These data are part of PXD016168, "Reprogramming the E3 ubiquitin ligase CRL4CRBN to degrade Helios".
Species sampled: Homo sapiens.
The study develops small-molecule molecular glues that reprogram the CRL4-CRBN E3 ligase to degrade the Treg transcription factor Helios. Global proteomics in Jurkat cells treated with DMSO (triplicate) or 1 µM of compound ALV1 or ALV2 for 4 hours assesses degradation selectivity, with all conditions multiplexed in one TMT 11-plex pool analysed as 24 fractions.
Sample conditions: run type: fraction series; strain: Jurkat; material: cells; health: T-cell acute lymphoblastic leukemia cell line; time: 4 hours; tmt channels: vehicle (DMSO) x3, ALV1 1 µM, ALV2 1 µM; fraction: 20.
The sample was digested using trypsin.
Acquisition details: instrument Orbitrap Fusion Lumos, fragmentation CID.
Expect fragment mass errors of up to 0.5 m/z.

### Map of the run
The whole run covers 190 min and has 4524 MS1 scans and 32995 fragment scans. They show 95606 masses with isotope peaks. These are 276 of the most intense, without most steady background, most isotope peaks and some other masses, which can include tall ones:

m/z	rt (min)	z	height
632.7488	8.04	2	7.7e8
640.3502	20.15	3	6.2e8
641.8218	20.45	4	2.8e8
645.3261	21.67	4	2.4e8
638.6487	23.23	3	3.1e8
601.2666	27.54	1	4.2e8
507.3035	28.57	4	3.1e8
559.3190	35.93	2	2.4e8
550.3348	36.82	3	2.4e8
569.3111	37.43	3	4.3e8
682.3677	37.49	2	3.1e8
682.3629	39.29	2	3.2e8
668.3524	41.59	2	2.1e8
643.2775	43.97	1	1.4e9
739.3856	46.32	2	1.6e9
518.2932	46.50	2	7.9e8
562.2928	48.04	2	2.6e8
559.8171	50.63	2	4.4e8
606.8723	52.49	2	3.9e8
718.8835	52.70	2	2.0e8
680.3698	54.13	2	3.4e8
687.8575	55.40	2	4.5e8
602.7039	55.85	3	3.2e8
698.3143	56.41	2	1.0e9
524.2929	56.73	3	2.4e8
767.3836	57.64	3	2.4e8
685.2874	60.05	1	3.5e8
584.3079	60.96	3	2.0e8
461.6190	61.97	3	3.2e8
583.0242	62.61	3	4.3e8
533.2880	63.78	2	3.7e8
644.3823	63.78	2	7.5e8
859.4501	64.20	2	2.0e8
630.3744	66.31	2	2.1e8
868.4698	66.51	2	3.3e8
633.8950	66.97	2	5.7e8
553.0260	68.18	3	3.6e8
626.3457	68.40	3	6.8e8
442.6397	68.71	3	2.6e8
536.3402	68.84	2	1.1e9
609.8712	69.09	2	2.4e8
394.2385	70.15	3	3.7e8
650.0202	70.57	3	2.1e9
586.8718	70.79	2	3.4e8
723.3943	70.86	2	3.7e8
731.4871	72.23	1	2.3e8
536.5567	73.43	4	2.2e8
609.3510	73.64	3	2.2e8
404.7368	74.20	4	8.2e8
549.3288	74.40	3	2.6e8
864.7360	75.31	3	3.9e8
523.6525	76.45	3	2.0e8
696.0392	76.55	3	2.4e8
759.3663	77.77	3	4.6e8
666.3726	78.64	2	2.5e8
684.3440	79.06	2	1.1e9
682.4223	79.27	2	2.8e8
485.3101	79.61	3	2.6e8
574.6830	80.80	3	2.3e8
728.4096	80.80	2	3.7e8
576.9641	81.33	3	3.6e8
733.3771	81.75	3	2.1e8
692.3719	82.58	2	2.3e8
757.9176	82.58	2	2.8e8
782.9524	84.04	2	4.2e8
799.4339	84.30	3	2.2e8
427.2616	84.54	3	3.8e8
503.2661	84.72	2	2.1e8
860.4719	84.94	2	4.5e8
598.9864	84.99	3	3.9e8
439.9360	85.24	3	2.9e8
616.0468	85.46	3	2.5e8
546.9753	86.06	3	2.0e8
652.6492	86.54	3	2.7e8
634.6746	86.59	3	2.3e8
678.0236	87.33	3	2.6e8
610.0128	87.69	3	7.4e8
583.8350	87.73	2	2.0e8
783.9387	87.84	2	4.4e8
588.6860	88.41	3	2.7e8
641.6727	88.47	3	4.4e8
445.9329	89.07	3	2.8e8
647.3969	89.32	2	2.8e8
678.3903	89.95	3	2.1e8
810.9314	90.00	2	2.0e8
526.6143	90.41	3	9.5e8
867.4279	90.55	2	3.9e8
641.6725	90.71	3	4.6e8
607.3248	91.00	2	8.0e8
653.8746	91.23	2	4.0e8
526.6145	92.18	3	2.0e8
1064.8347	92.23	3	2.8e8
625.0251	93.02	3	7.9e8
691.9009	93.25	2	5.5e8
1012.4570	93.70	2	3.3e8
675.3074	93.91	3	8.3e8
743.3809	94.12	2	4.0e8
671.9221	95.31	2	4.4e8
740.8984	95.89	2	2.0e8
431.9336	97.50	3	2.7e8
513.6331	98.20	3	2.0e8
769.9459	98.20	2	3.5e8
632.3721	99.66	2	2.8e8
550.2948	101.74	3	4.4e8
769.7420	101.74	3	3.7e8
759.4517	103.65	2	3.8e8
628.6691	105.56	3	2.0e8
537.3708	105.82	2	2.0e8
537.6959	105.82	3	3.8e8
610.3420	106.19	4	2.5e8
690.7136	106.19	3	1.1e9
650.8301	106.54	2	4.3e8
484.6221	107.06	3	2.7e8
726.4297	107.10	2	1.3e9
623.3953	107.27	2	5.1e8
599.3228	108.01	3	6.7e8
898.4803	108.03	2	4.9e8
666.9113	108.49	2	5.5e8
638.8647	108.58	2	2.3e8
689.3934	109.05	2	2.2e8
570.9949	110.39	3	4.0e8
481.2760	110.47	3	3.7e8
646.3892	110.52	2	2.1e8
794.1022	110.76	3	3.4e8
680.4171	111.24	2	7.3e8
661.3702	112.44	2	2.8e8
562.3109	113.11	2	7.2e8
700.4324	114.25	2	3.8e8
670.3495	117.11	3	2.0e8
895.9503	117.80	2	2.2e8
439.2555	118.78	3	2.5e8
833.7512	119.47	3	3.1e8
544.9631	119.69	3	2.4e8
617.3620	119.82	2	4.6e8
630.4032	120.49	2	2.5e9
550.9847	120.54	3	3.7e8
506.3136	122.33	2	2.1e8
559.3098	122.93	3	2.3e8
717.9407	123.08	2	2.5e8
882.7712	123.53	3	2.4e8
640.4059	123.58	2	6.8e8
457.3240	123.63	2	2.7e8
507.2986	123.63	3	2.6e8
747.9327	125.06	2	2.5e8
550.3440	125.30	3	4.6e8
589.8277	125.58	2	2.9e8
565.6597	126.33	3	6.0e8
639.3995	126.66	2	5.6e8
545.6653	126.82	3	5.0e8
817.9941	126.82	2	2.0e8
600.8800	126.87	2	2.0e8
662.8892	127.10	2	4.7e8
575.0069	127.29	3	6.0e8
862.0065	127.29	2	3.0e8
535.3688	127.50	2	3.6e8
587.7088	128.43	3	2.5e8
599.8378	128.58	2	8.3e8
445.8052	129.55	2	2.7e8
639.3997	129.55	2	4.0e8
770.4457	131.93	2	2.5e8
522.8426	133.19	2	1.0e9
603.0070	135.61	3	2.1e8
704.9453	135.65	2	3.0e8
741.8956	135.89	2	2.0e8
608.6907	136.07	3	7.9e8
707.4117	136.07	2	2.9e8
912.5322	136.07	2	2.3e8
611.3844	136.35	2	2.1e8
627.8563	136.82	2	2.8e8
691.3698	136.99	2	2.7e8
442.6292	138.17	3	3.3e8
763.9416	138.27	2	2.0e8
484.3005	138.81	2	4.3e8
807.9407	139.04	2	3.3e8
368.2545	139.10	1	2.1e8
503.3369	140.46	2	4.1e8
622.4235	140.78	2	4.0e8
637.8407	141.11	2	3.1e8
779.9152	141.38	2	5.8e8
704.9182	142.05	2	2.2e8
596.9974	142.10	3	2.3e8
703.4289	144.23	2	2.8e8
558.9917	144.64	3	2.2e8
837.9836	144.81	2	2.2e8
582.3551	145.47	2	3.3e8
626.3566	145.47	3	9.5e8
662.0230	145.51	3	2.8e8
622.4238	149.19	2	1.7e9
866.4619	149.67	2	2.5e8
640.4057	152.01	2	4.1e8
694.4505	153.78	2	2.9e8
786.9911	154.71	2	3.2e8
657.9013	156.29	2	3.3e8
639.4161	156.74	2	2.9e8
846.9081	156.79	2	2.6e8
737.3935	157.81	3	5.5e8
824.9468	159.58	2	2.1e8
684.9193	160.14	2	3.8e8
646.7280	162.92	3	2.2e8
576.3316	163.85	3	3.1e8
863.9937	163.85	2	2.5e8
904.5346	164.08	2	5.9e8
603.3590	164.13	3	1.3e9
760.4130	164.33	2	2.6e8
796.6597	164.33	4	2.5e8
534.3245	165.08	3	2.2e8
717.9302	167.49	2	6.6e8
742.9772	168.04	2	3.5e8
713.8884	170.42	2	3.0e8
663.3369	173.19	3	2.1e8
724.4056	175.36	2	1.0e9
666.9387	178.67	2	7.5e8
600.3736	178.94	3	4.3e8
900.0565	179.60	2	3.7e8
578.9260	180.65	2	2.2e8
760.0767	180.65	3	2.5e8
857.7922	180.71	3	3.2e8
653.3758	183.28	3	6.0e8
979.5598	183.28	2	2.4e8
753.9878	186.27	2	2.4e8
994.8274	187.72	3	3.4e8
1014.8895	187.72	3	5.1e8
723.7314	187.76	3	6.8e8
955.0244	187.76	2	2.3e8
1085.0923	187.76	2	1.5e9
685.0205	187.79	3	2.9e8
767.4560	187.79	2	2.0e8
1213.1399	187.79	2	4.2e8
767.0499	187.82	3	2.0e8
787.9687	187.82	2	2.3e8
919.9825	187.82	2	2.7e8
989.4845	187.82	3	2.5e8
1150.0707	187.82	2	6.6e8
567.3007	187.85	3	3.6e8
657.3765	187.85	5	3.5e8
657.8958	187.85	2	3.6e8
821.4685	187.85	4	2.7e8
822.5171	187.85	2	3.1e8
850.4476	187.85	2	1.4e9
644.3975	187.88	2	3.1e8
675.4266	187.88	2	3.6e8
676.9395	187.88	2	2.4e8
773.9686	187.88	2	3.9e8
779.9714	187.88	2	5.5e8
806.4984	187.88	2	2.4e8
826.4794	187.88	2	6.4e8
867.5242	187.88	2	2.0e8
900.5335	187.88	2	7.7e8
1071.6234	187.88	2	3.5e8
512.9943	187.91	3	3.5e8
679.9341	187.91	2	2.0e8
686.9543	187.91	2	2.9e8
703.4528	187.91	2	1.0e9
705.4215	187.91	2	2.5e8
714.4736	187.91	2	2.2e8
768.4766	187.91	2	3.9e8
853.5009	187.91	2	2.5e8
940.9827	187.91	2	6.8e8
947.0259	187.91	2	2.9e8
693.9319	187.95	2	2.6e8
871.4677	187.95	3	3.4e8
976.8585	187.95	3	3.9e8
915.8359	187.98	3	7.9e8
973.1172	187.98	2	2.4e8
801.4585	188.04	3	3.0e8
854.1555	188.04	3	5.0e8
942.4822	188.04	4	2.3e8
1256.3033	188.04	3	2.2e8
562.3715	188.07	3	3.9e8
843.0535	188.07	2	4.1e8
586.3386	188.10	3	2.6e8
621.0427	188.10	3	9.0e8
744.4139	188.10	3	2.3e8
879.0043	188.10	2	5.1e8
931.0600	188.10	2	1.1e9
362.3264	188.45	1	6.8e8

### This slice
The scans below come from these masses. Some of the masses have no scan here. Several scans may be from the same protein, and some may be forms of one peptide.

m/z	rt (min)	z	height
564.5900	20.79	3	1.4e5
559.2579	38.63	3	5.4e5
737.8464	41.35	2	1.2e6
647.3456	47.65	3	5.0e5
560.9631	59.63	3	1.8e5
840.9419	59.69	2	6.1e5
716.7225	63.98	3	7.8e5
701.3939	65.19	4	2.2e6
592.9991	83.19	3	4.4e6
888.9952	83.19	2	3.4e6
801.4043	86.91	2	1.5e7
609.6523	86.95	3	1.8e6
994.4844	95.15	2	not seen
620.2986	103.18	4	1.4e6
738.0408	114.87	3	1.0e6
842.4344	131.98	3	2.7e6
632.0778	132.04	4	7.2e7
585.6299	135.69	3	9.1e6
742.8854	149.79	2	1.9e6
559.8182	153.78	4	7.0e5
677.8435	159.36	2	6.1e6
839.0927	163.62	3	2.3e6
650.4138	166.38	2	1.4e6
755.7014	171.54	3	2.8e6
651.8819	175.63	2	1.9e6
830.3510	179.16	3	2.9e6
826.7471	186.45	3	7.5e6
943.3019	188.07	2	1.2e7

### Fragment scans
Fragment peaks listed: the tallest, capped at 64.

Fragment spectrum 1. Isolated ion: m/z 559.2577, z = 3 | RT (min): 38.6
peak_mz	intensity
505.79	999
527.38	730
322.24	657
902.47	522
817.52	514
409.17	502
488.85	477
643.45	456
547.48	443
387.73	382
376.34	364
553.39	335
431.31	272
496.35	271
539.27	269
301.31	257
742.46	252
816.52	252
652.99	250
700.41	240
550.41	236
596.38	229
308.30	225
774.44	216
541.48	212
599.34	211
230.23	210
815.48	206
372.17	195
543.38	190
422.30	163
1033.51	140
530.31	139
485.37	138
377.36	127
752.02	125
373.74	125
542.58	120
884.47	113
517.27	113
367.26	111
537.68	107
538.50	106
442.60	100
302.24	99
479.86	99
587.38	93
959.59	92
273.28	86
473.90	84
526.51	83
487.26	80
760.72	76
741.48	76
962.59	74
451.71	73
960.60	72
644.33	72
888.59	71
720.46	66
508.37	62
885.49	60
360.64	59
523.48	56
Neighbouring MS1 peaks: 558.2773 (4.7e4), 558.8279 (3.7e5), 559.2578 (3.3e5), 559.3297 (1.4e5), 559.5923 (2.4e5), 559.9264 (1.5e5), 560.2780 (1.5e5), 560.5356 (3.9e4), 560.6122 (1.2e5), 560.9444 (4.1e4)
Match: [TMT6plex]-HEFMSDTNLSEH (confident, 99%)
Source protein: Dedicator of cytokinesis protein 2 (DOCK2, Q92608)
Explained peaks:
372.17  y3
485.37  y4
599.34  y5
700.41  y6
815.48  y7
902.47  y8
451.71  y8(2+)
1033.51  y9
517.27  y9(2+)
367.26  b1
496.35  b2
643.45  b3
322.24  b3(2+)
774.44  b4
387.73  b4(2+)
431.31  b5(2+)
488.85  b6(2+)
539.27  b7(2+)
596.38  b8(2+)
652.99  b9(2+)
884.47  y8-18
508.37  y9-18(2+)
479.86  b6-18(2+)
530.31  b7-18(2+)
587.38  b8-18(2+)
752.02  b11-18(2+)
553.39  p-18(3+)
644.33  b3 iso1
885.49  y8-18 iso1

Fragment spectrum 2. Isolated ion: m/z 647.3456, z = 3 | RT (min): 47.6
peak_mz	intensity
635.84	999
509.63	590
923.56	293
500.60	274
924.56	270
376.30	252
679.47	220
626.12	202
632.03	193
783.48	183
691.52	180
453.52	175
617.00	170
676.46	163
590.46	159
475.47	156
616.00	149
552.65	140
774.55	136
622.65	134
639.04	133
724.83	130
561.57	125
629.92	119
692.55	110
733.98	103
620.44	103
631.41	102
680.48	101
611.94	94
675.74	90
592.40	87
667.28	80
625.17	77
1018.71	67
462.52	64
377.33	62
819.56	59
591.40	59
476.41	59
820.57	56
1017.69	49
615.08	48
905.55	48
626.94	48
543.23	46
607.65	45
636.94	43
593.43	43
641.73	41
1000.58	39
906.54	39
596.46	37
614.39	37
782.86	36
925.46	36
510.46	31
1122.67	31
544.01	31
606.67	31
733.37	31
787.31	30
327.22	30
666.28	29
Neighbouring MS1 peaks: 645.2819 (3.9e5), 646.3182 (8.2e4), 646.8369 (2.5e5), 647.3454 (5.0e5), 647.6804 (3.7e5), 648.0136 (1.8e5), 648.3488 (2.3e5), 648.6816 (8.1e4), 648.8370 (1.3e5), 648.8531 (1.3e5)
Match: [TMT6plex]-QYASPM[Oxidation]PTQTDVK[TMT6plex] (confident, 99%)
Source protein: EH domain-binding protein 1 (EHBP1, Q8NDI1)
Explained peaks:
376.30  y1
475.47  y2
590.46  y3
691.52  y4
819.56  y5
1017.69  y7
509.63  y7(2+)
631.41  y9(2+)
592.40  b3
679.47  b4
923.56  b6
462.52  b6(2+)
561.57  b8(2+)
905.55  b6-18
453.52  b6-18(2+)
377.33  y1 iso1
476.41  y2 iso1
591.40  y3 iso1
593.43  b3 iso1
680.48  b4 iso1

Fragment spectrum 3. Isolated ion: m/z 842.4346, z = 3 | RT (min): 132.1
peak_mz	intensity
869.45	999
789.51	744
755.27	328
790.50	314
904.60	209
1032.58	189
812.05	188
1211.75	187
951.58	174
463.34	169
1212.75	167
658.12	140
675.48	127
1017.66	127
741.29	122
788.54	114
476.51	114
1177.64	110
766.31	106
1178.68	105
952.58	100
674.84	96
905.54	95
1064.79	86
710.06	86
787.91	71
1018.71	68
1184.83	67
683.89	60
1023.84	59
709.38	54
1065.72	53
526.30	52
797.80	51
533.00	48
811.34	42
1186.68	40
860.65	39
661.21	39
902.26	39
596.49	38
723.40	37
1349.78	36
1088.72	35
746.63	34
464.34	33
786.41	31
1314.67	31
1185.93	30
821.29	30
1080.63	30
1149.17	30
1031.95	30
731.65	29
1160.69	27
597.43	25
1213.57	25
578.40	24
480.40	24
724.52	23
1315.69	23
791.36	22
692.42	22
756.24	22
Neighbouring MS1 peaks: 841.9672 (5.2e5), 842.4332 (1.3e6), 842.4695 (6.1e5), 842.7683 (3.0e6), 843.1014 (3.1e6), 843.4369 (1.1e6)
Match: [TMT6plex]-HLNEIDLFHC[Carbamidomethyl]IDPNDSK[TMT6plex] (confident, 99%)
Source protein: Prostaglandin E synthase 3 (PTGES3, Q15185)
Explained peaks:
463.34  y2
578.40  y3
692.42  y4
789.51  y5
904.60  y6
1017.66  y7
1177.64  y8
1314.67  y9
658.12  y9(2+)
731.65  y10(2+)
787.91  y11(2+)
902.26  y13(2+)
480.40  b2
723.40  b4
951.58  b6
476.51  b6(2+)
1064.79  b7
533.00  b7(2+)
1211.75  b8
674.84  b9(2+)
755.27  b10(2+)
464.34  y2 iso1
724.52  b4 iso1
790.50  y5 iso1
905.54  y6 iso1
952.58  b6 iso1
1018.71  y7 iso1
1065.72  b7 iso1
1212.75  b8 iso1
1315.69  y9 iso1

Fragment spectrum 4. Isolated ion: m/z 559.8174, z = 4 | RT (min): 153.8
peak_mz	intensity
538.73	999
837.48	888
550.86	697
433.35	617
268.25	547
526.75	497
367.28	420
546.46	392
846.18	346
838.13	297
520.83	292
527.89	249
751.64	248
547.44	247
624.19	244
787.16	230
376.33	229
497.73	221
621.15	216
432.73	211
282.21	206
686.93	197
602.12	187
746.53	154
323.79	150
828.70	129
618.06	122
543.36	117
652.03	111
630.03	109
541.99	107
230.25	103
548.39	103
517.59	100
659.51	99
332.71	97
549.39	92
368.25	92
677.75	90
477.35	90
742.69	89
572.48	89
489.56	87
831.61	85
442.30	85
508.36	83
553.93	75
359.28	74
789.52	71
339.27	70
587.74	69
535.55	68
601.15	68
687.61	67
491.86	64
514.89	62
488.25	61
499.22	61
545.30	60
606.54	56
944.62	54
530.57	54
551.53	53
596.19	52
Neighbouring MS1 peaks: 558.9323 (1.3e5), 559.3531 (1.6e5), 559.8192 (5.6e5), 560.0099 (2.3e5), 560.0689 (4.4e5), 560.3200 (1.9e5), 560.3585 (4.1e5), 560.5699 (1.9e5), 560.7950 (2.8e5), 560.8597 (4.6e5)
Match: [TMT6plex]-HPVTAENDFLHSLLGK[TMT6plex] (confident, 99%)
Source protein: Dedicator of cytokinesis protein 2 (DOCK2, Q92608)
Explained peaks:
376.33  y1
433.35  y2
546.46  y3
659.51  y4
746.53  y5
442.30  y6(2+)
572.48  y8(2+)
630.03  y9(2+)
686.93  y10(2+)
751.64  y11(2+)
787.16  y12(2+)
837.48  y13(2+)
367.28  b1
282.21  b3(2+)
332.71  b4(2+)
432.73  b6(2+)
789.52  b12(2+)
526.75  b12(3+)
846.18  b13(2+)
359.28  y1-17
545.30  b3-18
339.27  a1

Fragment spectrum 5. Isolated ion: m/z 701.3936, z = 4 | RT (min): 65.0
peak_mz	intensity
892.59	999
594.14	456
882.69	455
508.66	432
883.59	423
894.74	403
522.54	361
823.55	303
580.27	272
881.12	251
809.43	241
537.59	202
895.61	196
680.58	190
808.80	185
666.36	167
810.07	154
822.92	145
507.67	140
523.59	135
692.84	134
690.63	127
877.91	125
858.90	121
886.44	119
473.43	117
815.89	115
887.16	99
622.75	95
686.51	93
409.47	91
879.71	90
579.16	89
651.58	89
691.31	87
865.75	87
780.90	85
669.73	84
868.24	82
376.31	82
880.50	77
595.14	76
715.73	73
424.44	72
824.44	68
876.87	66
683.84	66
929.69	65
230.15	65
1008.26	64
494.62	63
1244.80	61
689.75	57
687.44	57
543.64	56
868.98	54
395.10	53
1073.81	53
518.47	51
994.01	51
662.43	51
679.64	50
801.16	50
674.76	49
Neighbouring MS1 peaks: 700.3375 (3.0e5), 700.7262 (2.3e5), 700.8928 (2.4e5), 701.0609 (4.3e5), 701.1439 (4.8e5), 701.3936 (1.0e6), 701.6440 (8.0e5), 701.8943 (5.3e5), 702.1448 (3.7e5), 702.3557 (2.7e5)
Match: none found

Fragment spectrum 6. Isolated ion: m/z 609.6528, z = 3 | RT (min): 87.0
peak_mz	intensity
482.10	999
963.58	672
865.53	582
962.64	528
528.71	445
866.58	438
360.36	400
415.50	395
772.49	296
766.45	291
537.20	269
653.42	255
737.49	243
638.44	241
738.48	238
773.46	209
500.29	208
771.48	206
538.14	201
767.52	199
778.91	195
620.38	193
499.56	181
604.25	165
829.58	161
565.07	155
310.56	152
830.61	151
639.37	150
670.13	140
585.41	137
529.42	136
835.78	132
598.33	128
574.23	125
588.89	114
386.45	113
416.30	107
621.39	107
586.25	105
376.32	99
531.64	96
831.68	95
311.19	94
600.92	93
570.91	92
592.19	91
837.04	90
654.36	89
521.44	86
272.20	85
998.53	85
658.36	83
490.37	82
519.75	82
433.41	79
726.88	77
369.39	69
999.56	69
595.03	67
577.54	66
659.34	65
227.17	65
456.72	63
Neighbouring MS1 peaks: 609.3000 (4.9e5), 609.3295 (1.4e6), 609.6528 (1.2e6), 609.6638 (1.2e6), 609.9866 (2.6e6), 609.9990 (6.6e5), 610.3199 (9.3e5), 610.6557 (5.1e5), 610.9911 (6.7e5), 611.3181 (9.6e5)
Match: [TMT6plex]-C[Carbamidomethyl]FTVQPVLDEHPR (confident, 99%)
Source protein: Dedicator of cytokinesis protein 2 (DOCK2, Q92608)
Explained peaks:
272.20  y2
653.42  y5
766.45  y6
962.64  y8
638.44  b3
737.49  b4
369.39  b4(2+)
531.64  b7(2+)
620.38  b3-18
482.10  y8(2+) or b6(2+)
865.53  y7 or b5
654.36  y5 iso1

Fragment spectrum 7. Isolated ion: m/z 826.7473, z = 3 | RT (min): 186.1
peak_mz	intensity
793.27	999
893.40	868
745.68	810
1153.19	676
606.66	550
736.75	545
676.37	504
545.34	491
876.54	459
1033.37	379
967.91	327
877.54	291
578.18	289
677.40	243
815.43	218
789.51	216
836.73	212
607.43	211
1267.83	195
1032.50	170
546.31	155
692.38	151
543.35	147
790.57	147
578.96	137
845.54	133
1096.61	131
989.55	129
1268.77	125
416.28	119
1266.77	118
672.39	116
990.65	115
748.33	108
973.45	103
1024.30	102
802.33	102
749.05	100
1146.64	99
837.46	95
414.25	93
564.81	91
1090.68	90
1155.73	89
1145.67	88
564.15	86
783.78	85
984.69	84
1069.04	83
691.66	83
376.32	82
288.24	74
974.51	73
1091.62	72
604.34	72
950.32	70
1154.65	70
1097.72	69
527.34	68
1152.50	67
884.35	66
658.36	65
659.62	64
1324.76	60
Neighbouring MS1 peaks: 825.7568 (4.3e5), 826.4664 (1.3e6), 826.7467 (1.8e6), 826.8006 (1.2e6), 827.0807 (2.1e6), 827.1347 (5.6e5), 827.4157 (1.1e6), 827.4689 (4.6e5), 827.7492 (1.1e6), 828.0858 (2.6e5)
Match: [TMT6plex]-DVVEN[Deamidated]GETADQTLSLMEQLR (fairly confident, 95%)
Source protein: Glutamine--tRNA ligase (QARS1, P47897)
Explained peaks:
288.24  y2
416.28  y3
545.34  y4
676.37  y5
789.51  y6
876.54  y7
989.55  y8
1090.68  y9
543.35  b3
672.39  b4
973.45  b7
1145.67  b9
745.68  b12(2+)
845.54  b14(2+)
967.91  b16(2+)
1152.50  b19(2+)
527.34  y4-18
546.31  y4 iso1
677.40  y5 iso1
877.54  y7 iso1
974.51  b7 iso1
1091.62  y9 iso1

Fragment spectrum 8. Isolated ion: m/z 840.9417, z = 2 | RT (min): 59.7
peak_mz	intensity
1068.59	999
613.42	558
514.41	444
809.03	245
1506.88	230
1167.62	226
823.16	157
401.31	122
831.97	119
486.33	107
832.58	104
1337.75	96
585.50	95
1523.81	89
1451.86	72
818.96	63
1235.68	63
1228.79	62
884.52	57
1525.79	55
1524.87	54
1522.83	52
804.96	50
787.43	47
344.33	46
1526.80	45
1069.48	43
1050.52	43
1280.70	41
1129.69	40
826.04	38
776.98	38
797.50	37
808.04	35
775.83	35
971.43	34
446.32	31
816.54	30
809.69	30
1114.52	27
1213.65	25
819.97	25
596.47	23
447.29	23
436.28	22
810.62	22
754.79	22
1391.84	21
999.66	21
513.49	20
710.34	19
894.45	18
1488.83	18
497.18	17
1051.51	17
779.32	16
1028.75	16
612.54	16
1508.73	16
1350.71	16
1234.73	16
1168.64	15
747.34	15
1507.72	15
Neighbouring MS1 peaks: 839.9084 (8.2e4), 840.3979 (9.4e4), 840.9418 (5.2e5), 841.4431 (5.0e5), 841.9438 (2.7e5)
Match: [TMT6plex]-NGLVPSSSGTVYDR (confident, 99%)
Source protein: Metal regulatory transcription factor 1 (MTF1, Q14872)
Explained peaks:
971.43  y9
1068.59  y10
1167.62  y11
1280.70  y12
1337.75  y13
344.33  b1
401.31  b2
514.41  b3
613.42  b4
1129.69  b10
1228.79  b11
1391.84  b12
1506.88  b13
436.28  y3-17
1050.52  y10-18
596.47  b4-17
1488.83  b13-18
585.50  a4
486.33  a3 or y9(2+)
831.97  p-18(2+)
1069.48  y10 iso1
1168.64  y11 iso1
1507.72  b13 iso1

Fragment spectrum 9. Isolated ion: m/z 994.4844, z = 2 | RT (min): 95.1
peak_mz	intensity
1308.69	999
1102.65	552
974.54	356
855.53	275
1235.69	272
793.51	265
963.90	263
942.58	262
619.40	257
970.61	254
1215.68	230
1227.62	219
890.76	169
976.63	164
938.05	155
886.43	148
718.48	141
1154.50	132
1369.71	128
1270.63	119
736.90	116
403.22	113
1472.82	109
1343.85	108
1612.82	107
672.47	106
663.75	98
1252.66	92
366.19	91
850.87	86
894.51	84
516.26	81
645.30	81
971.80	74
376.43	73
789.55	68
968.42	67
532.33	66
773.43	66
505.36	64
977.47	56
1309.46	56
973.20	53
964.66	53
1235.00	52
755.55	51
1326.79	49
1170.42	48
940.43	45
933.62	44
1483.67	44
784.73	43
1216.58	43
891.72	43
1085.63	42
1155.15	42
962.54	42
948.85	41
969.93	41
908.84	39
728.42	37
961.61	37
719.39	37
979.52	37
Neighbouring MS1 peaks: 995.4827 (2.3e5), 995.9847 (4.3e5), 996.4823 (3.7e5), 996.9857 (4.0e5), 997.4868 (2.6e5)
Match: [Acetyl]-ASSDLEQLC[Carbamidomethyl]SHVNEK[TMT6plex] (confident, 99%)
Source protein: SKA complex subunit 1 (SKA1, Q96BD8)
Explained peaks:
376.43  y1
505.36  y2
619.40  y3
718.48  y4
855.53  y5
942.58  y6
1102.65  y7
1215.68  y8
1343.85  y9
672.47  y9(2+)
1472.82  y10
736.90  y10(2+)
793.51  y11(2+)
850.87  y12(2+)
894.51  y13(2+)
938.05  y14(2+)
403.22  b4
516.26  b5
645.30  b6
773.43  b7
886.43  b8
1270.63  b11
1369.71  b12
1483.67  b13
1612.82  b14
1085.63  y7-17
1326.79  y9-17
1252.66  b11-18
719.39  y4 iso1
1216.58  y8 iso1

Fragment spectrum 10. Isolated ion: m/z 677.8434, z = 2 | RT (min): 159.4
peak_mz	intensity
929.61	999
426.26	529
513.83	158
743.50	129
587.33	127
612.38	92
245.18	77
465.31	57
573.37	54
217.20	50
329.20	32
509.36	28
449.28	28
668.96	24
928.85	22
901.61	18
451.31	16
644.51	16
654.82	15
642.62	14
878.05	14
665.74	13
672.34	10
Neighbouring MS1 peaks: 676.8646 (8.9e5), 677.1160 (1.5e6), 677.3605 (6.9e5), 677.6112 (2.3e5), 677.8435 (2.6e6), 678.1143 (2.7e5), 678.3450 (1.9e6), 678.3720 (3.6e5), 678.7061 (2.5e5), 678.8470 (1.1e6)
Match: [TMT6plex]-HAAYAWPFY (confident, 99%)
Source protein: Bromodomain-containing protein 4 (BRD4, O60885) (or a close relative)
Explained peaks:
329.20  y2
426.26  y3
612.38  y4
509.36  b3
672.34  b4
743.50  b5
929.61  b6
465.31  b6(2+)
513.83  b7(2+)
587.33  b8(2+)
668.96  p-18(2+)

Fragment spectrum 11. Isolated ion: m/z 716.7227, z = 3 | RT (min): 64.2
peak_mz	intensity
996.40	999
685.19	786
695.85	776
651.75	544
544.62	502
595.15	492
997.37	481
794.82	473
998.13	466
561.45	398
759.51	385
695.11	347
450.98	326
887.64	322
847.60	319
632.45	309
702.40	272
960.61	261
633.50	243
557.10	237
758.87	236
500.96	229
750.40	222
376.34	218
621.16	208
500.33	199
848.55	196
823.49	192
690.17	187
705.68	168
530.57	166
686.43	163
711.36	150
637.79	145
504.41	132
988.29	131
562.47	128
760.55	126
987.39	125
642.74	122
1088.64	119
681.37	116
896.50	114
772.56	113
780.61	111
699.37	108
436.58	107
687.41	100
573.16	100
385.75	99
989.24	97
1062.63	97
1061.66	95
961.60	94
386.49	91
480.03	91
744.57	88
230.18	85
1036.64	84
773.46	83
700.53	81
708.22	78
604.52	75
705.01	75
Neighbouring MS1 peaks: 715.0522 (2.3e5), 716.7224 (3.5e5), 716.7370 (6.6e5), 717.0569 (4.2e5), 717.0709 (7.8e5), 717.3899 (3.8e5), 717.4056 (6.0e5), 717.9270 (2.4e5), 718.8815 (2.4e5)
Match: [TMT6plex]-LEYHQVIQQM[Oxidation]EQK[TMT6plex] (confident, 99%)
Source protein: Nucleobindin-2 (NUCB2, P80303)
Explained peaks:
376.34  y1
504.41  y2
780.61  y4
1036.64  y6
772.56  b4
450.98  b5(2+)
500.33  b6(2+)
557.10  b7(2+)
621.16  b8(2+)
685.19  b9(2+)
758.87  b10(2+)

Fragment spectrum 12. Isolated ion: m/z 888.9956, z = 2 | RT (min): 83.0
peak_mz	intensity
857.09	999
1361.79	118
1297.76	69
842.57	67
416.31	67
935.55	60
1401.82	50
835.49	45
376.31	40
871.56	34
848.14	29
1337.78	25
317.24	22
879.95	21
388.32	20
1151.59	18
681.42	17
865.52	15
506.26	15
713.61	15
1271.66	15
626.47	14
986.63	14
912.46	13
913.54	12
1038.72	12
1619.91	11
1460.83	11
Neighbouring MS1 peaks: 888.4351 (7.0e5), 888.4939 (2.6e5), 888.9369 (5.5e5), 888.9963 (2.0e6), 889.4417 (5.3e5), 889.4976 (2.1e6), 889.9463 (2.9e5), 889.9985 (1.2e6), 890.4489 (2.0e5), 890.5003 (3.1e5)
Match: [TMT6plex]-SVPLSEPVTM[Oxidation]DK[TMT6plex] (confident, 99%)
Source protein: RNA helicase aquarius (AQR, O60306)
Explained peaks:
376.31  y1
935.55  y6
1151.59  y8
1361.79  y10
1460.83  y11
317.24  b1
416.31  b2
626.47  b4
842.57  b6
1038.72  b8
1401.82  b11
388.32  a2
879.95  p-18(2+)

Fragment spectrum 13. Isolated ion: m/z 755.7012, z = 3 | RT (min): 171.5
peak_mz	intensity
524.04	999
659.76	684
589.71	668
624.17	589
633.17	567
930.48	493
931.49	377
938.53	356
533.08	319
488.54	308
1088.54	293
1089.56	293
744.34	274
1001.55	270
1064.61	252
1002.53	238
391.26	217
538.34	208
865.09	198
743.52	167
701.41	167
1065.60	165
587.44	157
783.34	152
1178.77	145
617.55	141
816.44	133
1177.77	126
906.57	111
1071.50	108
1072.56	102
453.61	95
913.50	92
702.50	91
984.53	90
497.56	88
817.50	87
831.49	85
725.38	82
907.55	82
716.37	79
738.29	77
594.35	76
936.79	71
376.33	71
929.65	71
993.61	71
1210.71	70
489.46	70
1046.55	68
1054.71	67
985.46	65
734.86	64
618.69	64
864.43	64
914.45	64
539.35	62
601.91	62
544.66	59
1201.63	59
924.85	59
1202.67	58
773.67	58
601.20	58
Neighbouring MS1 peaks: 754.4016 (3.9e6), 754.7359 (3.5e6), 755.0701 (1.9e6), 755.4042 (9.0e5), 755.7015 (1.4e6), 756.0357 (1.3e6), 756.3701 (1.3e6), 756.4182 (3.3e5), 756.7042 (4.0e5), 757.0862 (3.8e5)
Match: [TMT6plex]-PSESIYSALSANDYFSER (confident, 99%)
Source protein: Serine protease FAM111B (FAM111B, Q6SJ93)
Explained peaks:
391.26  y3
538.34  y4
701.41  y5
816.44  y6
930.48  y7
1001.55  y8
1088.54  y9
1201.63  y10
743.52  b5
906.57  b6
993.61  b7
1064.61  b8
533.08  b8(2+)
1177.77  b9
589.71  b9(2+)
633.17  b10(2+)
783.34  b13(2+)
864.43  b14(2+)
913.50  y7-17
984.53  y8-17
1071.50  y9-17
624.17  b10-18(2+)
659.76  b11-18(2+)
725.38  b12(2+) or b5-18
539.35  y4 iso1
702.50  y5 iso1
817.50  y6 iso1
907.55  b6 iso1
914.45  y7-17 iso1
931.49  y7 iso1
985.46  y8-17 iso1
1065.60  b8 iso1

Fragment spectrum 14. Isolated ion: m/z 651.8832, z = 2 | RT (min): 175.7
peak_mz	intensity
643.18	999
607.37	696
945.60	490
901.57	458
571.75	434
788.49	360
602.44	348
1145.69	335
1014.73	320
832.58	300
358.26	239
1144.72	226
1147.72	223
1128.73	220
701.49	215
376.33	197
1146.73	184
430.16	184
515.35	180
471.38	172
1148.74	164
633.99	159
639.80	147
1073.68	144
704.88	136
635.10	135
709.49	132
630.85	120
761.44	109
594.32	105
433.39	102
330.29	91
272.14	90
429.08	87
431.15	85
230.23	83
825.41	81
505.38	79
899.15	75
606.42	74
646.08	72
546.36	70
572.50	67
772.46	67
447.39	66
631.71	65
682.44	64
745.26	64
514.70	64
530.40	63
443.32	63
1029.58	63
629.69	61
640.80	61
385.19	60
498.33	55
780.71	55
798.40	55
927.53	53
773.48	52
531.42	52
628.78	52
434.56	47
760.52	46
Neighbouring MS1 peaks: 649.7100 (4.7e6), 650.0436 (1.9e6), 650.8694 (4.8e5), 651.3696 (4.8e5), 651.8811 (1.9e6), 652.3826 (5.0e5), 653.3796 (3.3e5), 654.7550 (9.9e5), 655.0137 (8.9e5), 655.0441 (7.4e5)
Match: [TMT6plex]-QLMWLLNR (confident, 98%)
Source protein: F-box/LRR-repeat protein 19 (FBXL19, Q6PCT2)
Explained peaks:
515.35  y4
701.49  y5
832.58  y6
945.60  y7
358.26  b1
471.38  b2
602.44  b3
788.49  b4
901.57  b5
1014.73  b6
1128.73  b7
272.14  y2-17
385.19  y3-17
498.33  y4-17
330.29  a1
443.32  a2
760.52  a4
643.18  p-18(2+)

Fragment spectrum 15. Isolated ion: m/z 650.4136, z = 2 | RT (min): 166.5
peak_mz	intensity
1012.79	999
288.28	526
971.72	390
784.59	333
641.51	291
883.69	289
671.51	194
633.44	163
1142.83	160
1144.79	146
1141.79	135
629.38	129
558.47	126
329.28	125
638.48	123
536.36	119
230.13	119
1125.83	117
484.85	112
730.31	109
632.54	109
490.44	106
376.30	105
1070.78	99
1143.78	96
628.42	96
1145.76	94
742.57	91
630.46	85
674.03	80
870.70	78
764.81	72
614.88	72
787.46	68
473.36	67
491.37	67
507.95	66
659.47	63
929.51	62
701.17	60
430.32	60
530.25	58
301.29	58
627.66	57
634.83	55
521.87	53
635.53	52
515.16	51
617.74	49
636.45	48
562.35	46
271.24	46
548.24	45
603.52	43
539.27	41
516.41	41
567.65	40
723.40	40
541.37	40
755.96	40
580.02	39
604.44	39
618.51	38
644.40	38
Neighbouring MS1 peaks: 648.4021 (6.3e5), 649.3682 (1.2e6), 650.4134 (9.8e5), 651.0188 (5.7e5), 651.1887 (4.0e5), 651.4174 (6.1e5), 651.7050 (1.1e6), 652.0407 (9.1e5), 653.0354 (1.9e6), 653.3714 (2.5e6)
Match: [TMT6plex]-VTQILVELR (confident, 99%)
Source protein: Coiled-coil domain-containing protein 186 (CCDC186, Q7Z3E2)
Explained peaks:
288.28  y2
629.38  y5
742.57  y6
870.70  y7
971.72  y8
329.28  b1
430.32  b2
558.47  b3
671.51  b4
784.59  b5
883.69  b6
1012.79  b7
1125.83  b8
271.24  y2-17
541.37  b3-17
301.29  a1
641.51  p-18(2+)

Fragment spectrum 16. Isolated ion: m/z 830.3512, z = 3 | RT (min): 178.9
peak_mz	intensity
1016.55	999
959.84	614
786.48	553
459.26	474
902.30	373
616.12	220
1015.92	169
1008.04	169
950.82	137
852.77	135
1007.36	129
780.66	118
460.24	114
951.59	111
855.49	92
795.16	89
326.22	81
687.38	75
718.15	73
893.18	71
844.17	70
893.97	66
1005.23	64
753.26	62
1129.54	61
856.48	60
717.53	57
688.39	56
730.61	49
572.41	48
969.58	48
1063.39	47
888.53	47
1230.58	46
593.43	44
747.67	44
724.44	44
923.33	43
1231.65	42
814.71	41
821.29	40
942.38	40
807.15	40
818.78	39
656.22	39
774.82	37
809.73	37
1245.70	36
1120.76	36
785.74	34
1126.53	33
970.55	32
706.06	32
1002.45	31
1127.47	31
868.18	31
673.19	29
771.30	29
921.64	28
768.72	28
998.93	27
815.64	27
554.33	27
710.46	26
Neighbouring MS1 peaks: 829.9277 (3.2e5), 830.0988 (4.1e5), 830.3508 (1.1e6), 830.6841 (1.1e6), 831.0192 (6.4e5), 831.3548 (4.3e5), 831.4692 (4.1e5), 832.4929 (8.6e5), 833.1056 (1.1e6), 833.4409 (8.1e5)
Match: [TMT6plex]-FSEMMNNM[Oxidation]GGDEDVDLPEVD (leaning, 80%); or [TMT6plex]-FSEMM[Oxidation]NNMGGDEDVDLPEVD (doubtful, 5%)
Positional isomers that this scan does not fully resolve.
Source protein: Prostaglandin E synthase 3 (PTGES3, Q15185)
Explained peaks, assuming the first:
459.26  y4
572.41  y5
687.38  y6
786.48  y7
593.43  b3
724.44  b4
855.49  b5
969.58  b6
1230.58  b8
616.12  b8(2+)
795.16  b12(2+)
852.77  b13(2+)
902.30  b14(2+)
959.84  b15(2+)
1015.92  b16(2+)
554.33  y5-18
460.24  y4 iso1
856.48  b5 iso1
970.55  b6 iso1
1231.65  b8 iso1

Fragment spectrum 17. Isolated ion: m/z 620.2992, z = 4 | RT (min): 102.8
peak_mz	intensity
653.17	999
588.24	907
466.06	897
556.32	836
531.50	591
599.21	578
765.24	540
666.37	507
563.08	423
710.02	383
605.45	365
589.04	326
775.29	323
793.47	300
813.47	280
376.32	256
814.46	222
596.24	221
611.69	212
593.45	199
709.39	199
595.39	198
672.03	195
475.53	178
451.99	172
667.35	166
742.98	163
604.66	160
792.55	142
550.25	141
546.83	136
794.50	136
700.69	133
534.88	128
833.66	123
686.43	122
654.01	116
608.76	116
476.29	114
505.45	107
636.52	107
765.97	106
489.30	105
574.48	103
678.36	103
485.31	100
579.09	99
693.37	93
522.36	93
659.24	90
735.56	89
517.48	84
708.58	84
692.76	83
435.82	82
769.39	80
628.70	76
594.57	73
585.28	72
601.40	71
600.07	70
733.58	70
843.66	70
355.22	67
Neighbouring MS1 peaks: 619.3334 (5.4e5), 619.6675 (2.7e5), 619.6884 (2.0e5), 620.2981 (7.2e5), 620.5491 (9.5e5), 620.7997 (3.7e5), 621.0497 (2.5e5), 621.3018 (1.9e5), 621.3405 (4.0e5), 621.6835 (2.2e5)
Match: [TMT6plex]-TSPYDHMLPGAEHFAEYAGR (confident, 99%)
Source protein: 3-mercaptopyruvate sulfurtransferase (MPST, P25325)
Explained peaks:
595.39  y5
666.37  y6
813.47  y7
653.17  y12(2+)
709.39  y13(2+)
775.29  y14(2+)
843.66  y15(2+)
678.36  b4
793.47  b5
466.06  b6(2+)
531.50  b7(2+)
636.52  b9(2+)
765.24  b12(2+)
833.66  b13(2+)
556.32  b13(3+)
628.70  b15(3+)
667.35  y6 iso1
794.50  b5 iso1

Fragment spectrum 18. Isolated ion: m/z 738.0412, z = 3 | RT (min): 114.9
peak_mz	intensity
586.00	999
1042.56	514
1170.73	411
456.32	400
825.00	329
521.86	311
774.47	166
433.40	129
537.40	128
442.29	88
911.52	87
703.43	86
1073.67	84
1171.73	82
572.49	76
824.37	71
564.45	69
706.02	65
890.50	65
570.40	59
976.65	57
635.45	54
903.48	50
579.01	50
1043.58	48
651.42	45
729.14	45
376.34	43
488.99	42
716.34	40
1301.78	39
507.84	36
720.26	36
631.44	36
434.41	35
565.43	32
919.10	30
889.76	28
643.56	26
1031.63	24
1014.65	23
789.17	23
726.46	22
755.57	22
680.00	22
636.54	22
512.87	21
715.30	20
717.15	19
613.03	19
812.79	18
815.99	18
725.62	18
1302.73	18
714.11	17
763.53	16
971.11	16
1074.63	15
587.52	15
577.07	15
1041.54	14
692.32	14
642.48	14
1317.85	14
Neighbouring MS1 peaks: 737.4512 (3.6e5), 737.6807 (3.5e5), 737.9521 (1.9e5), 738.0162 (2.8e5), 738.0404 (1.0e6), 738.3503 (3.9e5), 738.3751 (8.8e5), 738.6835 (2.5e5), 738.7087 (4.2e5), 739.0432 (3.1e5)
Match: [TMT6plex]-GSEAEAHMPPPFTPYVPR (fairly confident, 90%)
Source protein: Mechanosensitive cation channel TMEM63A (TMEM63A, O94886)
Explained peaks:
631.44  y5
976.65  y8
488.99  y8(2+)
1073.67  y9
537.40  y9(2+)
1170.73  y10
586.00  y10(2+)
1301.78  y11
651.42  y11(2+)
755.57  y13(2+)
703.43  b5
774.47  b6
911.52  b7
456.32  b7(2+)
1042.56  b8
521.86  b8(2+)
570.40  b9(2+)
1043.58  b8 iso1
1074.63  y9 iso1
1171.73  y10 iso1
1302.73  y11 iso1

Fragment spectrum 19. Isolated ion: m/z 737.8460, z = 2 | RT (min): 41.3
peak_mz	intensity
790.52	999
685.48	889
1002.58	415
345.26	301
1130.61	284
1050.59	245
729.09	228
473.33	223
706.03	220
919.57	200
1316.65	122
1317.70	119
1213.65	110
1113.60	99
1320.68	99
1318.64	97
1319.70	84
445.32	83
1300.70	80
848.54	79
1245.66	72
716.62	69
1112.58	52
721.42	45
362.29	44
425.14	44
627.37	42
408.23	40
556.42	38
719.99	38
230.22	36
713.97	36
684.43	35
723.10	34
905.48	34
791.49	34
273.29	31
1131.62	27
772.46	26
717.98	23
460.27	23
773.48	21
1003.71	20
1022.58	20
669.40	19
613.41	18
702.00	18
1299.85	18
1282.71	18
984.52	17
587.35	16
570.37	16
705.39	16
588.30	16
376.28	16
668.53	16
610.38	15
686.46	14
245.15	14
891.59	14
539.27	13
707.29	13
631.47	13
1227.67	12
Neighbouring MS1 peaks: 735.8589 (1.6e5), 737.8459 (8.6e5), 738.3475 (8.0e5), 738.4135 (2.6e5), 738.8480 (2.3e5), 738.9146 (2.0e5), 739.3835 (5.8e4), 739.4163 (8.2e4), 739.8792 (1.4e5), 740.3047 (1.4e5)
Match: [TMT6plex]-DQPDYAMYSR (confident, 99%)
Source protein: Dedicator of cytokinesis protein 2 (DOCK2, Q92608)
Explained peaks:
556.42  y4
627.37  y5
790.52  y6
905.48  y7
1002.58  y8
1130.61  y9
345.26  b1
473.33  b2
685.48  b4
848.54  b5
919.57  b6
1050.59  b7
1213.65  b8
1300.70  b9
408.23  y3-17
772.46  y6-18
984.52  y8-18
1112.58  y9-18
1113.60  y9-17
1282.71  b9-18
445.32  a2
1022.58  a7
729.09  p-18(2+)
686.46  b4 iso1
791.49  y6 iso1
1003.71  y8 iso1
1131.62  y9 iso1

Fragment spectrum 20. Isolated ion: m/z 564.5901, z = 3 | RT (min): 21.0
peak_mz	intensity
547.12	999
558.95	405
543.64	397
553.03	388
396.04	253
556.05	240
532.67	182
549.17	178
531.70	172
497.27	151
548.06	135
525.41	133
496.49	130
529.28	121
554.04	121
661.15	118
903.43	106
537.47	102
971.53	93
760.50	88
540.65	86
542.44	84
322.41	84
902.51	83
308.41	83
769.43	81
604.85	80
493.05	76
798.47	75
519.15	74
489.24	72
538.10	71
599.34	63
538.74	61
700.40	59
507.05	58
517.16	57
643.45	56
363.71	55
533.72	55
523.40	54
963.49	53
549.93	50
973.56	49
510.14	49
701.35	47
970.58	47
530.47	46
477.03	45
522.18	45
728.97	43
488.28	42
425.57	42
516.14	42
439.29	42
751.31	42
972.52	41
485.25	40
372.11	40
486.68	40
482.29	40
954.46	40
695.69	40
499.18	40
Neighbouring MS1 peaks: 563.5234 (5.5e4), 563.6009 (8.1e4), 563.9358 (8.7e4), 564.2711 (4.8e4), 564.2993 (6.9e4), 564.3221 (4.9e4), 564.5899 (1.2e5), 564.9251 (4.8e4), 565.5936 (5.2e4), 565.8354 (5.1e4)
Against scan 1, this peptide measures about 16.00 Da heavier. The peaks in common include that scan's b3, b3(2+), y3, y4, y5, y6 and y8. Moved by the same mass, divided by the ion's charge: that scan's b4(2+) to 396.04, b7(2+) to 547.12, b9(2+) to 661.15, y9(2+) to 525.41.
Match: [TMT6plex]-HEFM[Oxidation]SDTNLSEH (confident, 98%)
Source protein: Dedicator of cytokinesis protein 2 (DOCK2, Q92608)
Explained peaks:
372.11  y3
485.25  y4
599.34  y5
700.40  y6
902.51  y8
525.41  y9(2+)
643.45  b3
322.41  b3(2+)
396.04  b4(2+)
547.12  b7(2+)
661.15  b9(2+)
496.49  b2 or b6(2+)
558.95  p-18(3+)

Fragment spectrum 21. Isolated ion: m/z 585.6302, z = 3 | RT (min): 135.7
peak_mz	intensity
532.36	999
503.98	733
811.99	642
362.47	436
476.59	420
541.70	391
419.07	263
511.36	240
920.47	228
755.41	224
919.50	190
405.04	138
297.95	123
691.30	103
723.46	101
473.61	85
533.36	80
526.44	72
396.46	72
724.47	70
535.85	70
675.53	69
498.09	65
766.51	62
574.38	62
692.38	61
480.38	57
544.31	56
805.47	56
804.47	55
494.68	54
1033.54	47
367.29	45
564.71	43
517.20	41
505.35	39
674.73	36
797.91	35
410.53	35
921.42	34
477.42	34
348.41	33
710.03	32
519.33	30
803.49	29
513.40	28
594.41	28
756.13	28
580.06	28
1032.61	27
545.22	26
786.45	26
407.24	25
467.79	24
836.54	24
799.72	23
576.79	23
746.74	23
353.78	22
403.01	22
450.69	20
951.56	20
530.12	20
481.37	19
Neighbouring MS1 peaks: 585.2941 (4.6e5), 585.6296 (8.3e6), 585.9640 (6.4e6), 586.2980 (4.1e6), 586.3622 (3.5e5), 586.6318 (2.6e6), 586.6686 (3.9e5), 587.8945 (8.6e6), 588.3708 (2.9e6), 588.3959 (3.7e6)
Against scan 3, the neutral mass is about 770.41 Da lighter. Shared peaks include scan 3's b2, b4, b6 and b6(2+). Shifted by that mass: that scan's y8 to 407.24 (y3 here), y9 to 544.31 (y4 here).
Match: [TMT6plex]-HLNEIDLFHC[Carbamidomethyl]ID (confident, 99%)
Source protein: Prostaglandin E synthase 3 (PTGES3, Q15185)
Explained peaks:
407.24  y3
544.31  y4
691.30  y5
804.47  y6
919.50  y7
1032.61  y8
367.29  b1
480.38  b2
594.41  b3
297.95  b3(2+)
723.46  b4
362.47  b4(2+)
836.54  b5
419.07  b5(2+)
951.56  b6
476.59  b6(2+)
503.98  b10(3+)
541.70  b11(3+)
481.37  b2 iso1
545.22  y4 iso1
692.38  y5 iso1

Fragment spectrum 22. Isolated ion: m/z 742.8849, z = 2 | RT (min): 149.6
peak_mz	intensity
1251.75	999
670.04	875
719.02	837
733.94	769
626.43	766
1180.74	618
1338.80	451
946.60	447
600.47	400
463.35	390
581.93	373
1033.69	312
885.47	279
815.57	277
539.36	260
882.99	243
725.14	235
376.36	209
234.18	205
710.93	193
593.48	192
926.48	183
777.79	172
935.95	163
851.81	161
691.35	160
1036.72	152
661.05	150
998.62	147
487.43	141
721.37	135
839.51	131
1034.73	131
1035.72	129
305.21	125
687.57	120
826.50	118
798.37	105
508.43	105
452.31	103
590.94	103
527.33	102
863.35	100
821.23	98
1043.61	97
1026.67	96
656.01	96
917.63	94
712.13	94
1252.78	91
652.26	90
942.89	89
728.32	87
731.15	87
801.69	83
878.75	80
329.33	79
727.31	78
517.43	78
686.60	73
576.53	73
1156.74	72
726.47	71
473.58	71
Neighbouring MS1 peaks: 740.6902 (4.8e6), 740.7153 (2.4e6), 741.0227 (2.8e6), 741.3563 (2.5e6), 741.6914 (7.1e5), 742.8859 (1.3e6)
Match: [TMT6plex]-ASVLSQMSFASQ (confident, 99%)
Source protein: Dedicator of cytokinesis protein 2 (DOCK2, Q92608)
Explained peaks:
234.18  y2
305.21  y3
452.31  y4
539.36  y5
798.37  y7
885.47  y8
998.62  y9
487.43  b3
600.47  b4
687.57  b5
815.57  b6
946.60  b7
1033.69  b8
1180.74  b9
1251.75  b10
1338.80  b11
733.94  p-18(2+)
1034.73  b8 iso1
1252.78  b10 iso1

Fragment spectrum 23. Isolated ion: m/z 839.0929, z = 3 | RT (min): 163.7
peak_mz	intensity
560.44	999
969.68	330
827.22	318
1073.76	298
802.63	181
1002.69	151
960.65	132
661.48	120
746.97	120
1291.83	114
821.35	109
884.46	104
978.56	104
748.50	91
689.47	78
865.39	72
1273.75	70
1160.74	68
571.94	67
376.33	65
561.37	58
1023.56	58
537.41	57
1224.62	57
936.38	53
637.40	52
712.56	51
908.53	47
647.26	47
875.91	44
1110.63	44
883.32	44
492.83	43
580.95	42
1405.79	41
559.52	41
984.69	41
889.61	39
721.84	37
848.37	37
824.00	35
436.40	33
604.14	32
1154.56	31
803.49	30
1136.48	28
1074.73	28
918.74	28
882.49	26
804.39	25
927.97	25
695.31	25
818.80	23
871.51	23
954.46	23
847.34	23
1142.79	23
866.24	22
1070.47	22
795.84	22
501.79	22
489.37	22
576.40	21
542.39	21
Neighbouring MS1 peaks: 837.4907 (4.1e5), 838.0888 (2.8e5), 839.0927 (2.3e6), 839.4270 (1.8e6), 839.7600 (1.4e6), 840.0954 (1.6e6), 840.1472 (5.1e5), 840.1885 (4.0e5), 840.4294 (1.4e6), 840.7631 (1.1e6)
Match: [TMT6plex]-QMSIISLASMNSDC[Carbamidomethyl]STPSK[TMT6plex] (confident, 99%)
Source protein: Dedicator of cytokinesis protein 2 (DOCK2, Q92608)
Explained peaks:
376.33  y1
560.44  y3
661.48  y4
748.50  y5
908.53  y6
1023.56  y7
1110.63  y8
1224.62  y9
721.84  y11(2+)
489.37  b2
576.40  b3
689.47  b4
802.63  b5
889.61  b6
1002.69  b7
1073.76  b8
1160.74  b9
580.95  b9(2+)
1291.83  b10
1405.79  b11
746.97  b12(2+)
884.46  b14(2+)
927.97  b15(2+)
978.56  b16(2+)
542.39  y3-18
984.69  b7-18
571.94  b9-18(2+)
1273.75  b10-18
969.68  b16-18(2+)
561.37  y3 iso1
803.49  b5 iso1
1074.73  b8 iso1

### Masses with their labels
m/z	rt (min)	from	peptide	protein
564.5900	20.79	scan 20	[TMT6plex]-HEFM[Oxidation]SDTNLSEH	DOCK2
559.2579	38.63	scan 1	[TMT6plex]-HEFMSDTNLSEH	DOCK2
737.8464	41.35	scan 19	[TMT6plex]-DQPDYAMYSR	DOCK2
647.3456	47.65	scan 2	[TMT6plex]-QYASPM[Oxidation]PTQTDVK[TMT6plex]	EHBP1
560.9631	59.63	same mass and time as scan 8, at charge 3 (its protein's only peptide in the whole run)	[TMT6plex]-NGLVPSSSGTVYDR	MTF1 (rests on one peptide)
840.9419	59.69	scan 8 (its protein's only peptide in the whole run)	[TMT6plex]-NGLVPSSSGTVYDR	MTF1 (rests on one peptide)
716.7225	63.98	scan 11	[TMT6plex]-LEYHQVIQQM[Oxidation]EQK[TMT6plex]	NUCB2
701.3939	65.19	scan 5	unlabelled	-
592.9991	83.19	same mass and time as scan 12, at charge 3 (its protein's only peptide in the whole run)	[TMT6plex]-SVPLSEPVTM[Oxidation]DK[TMT6plex]	AQR (rests on one peptide)
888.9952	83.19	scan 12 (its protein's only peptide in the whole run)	[TMT6plex]-SVPLSEPVTM[Oxidation]DK[TMT6plex]	AQR (rests on one peptide)
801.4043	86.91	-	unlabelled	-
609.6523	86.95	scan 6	[TMT6plex]-C[Carbamidomethyl]FTVQPVLDEHPR	DOCK2
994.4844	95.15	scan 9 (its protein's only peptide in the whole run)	[Acetyl]-ASSDLEQLC[Carbamidomethyl]SHVNEK[TMT6plex]	SKA1 (rests on one peptide)
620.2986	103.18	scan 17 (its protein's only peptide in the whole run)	[TMT6plex]-TSPYDHMLPGAEHFAEYAGR	MPST (rests on one peptide)
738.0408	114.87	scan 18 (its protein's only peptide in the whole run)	[TMT6plex]-GSEAEAHMPPPFTPYVPR	TMEM63A (rests on one peptide)
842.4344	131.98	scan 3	[TMT6plex]-HLNEIDLFHC[Carbamidomethyl]IDPNDSK[TMT6plex]	PTGES3
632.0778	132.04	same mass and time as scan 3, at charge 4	[TMT6plex]-HLNEIDLFHC[Carbamidomethyl]IDPNDSK[TMT6plex]	PTGES3
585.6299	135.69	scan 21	[TMT6plex]-HLNEIDLFHC[Carbamidomethyl]ID	PTGES3
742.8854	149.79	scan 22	[TMT6plex]-ASVLSQMSFASQ	DOCK2
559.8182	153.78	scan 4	[TMT6plex]-HPVTAENDFLHSLLGK[TMT6plex]	DOCK2
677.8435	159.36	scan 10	[TMT6plex]-HAAYAWPFY	BRD4 (or a close relative)
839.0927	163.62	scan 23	[TMT6plex]-QMSIISLASMNSDC[Carbamidomethyl]STPSK[TMT6plex]	DOCK2
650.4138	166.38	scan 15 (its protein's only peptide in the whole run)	[TMT6plex]-VTQILVELR	CCDC186 (rests on one peptide)
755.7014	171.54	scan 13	[TMT6plex]-PSESIYSALSANDYFSER	FAM111B
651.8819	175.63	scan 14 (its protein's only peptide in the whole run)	[TMT6plex]-QLMWLLNR	FBXL19 (rests on one peptide)
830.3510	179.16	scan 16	[TMT6plex]-FSEMMNNM[Oxidation]GGDEDVDLPEVD (site uncertain)	PTGES3
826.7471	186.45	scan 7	[TMT6plex]-DVVEN[Deamidated]GETADQTLSLMEQLR	QARS1
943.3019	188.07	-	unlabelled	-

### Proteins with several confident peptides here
- Scans 1, 4, 6, 19, 20, 22 and 23: 6 peptides of Dedicator of cytokinesis protein 2 (DOCK2, Q92608). These scans cover residues 205-214, 351-366, 1408-1420, 1642-1660, 1727-1738 and 1745-1756 of its 1830 residues.
- Scans 3, 16 and 21: 3 peptides of Prostaglandin E synthase 3 (PTGES3, Q15185). These scans cover residues 49-65 and 123-142 of its 160 residues.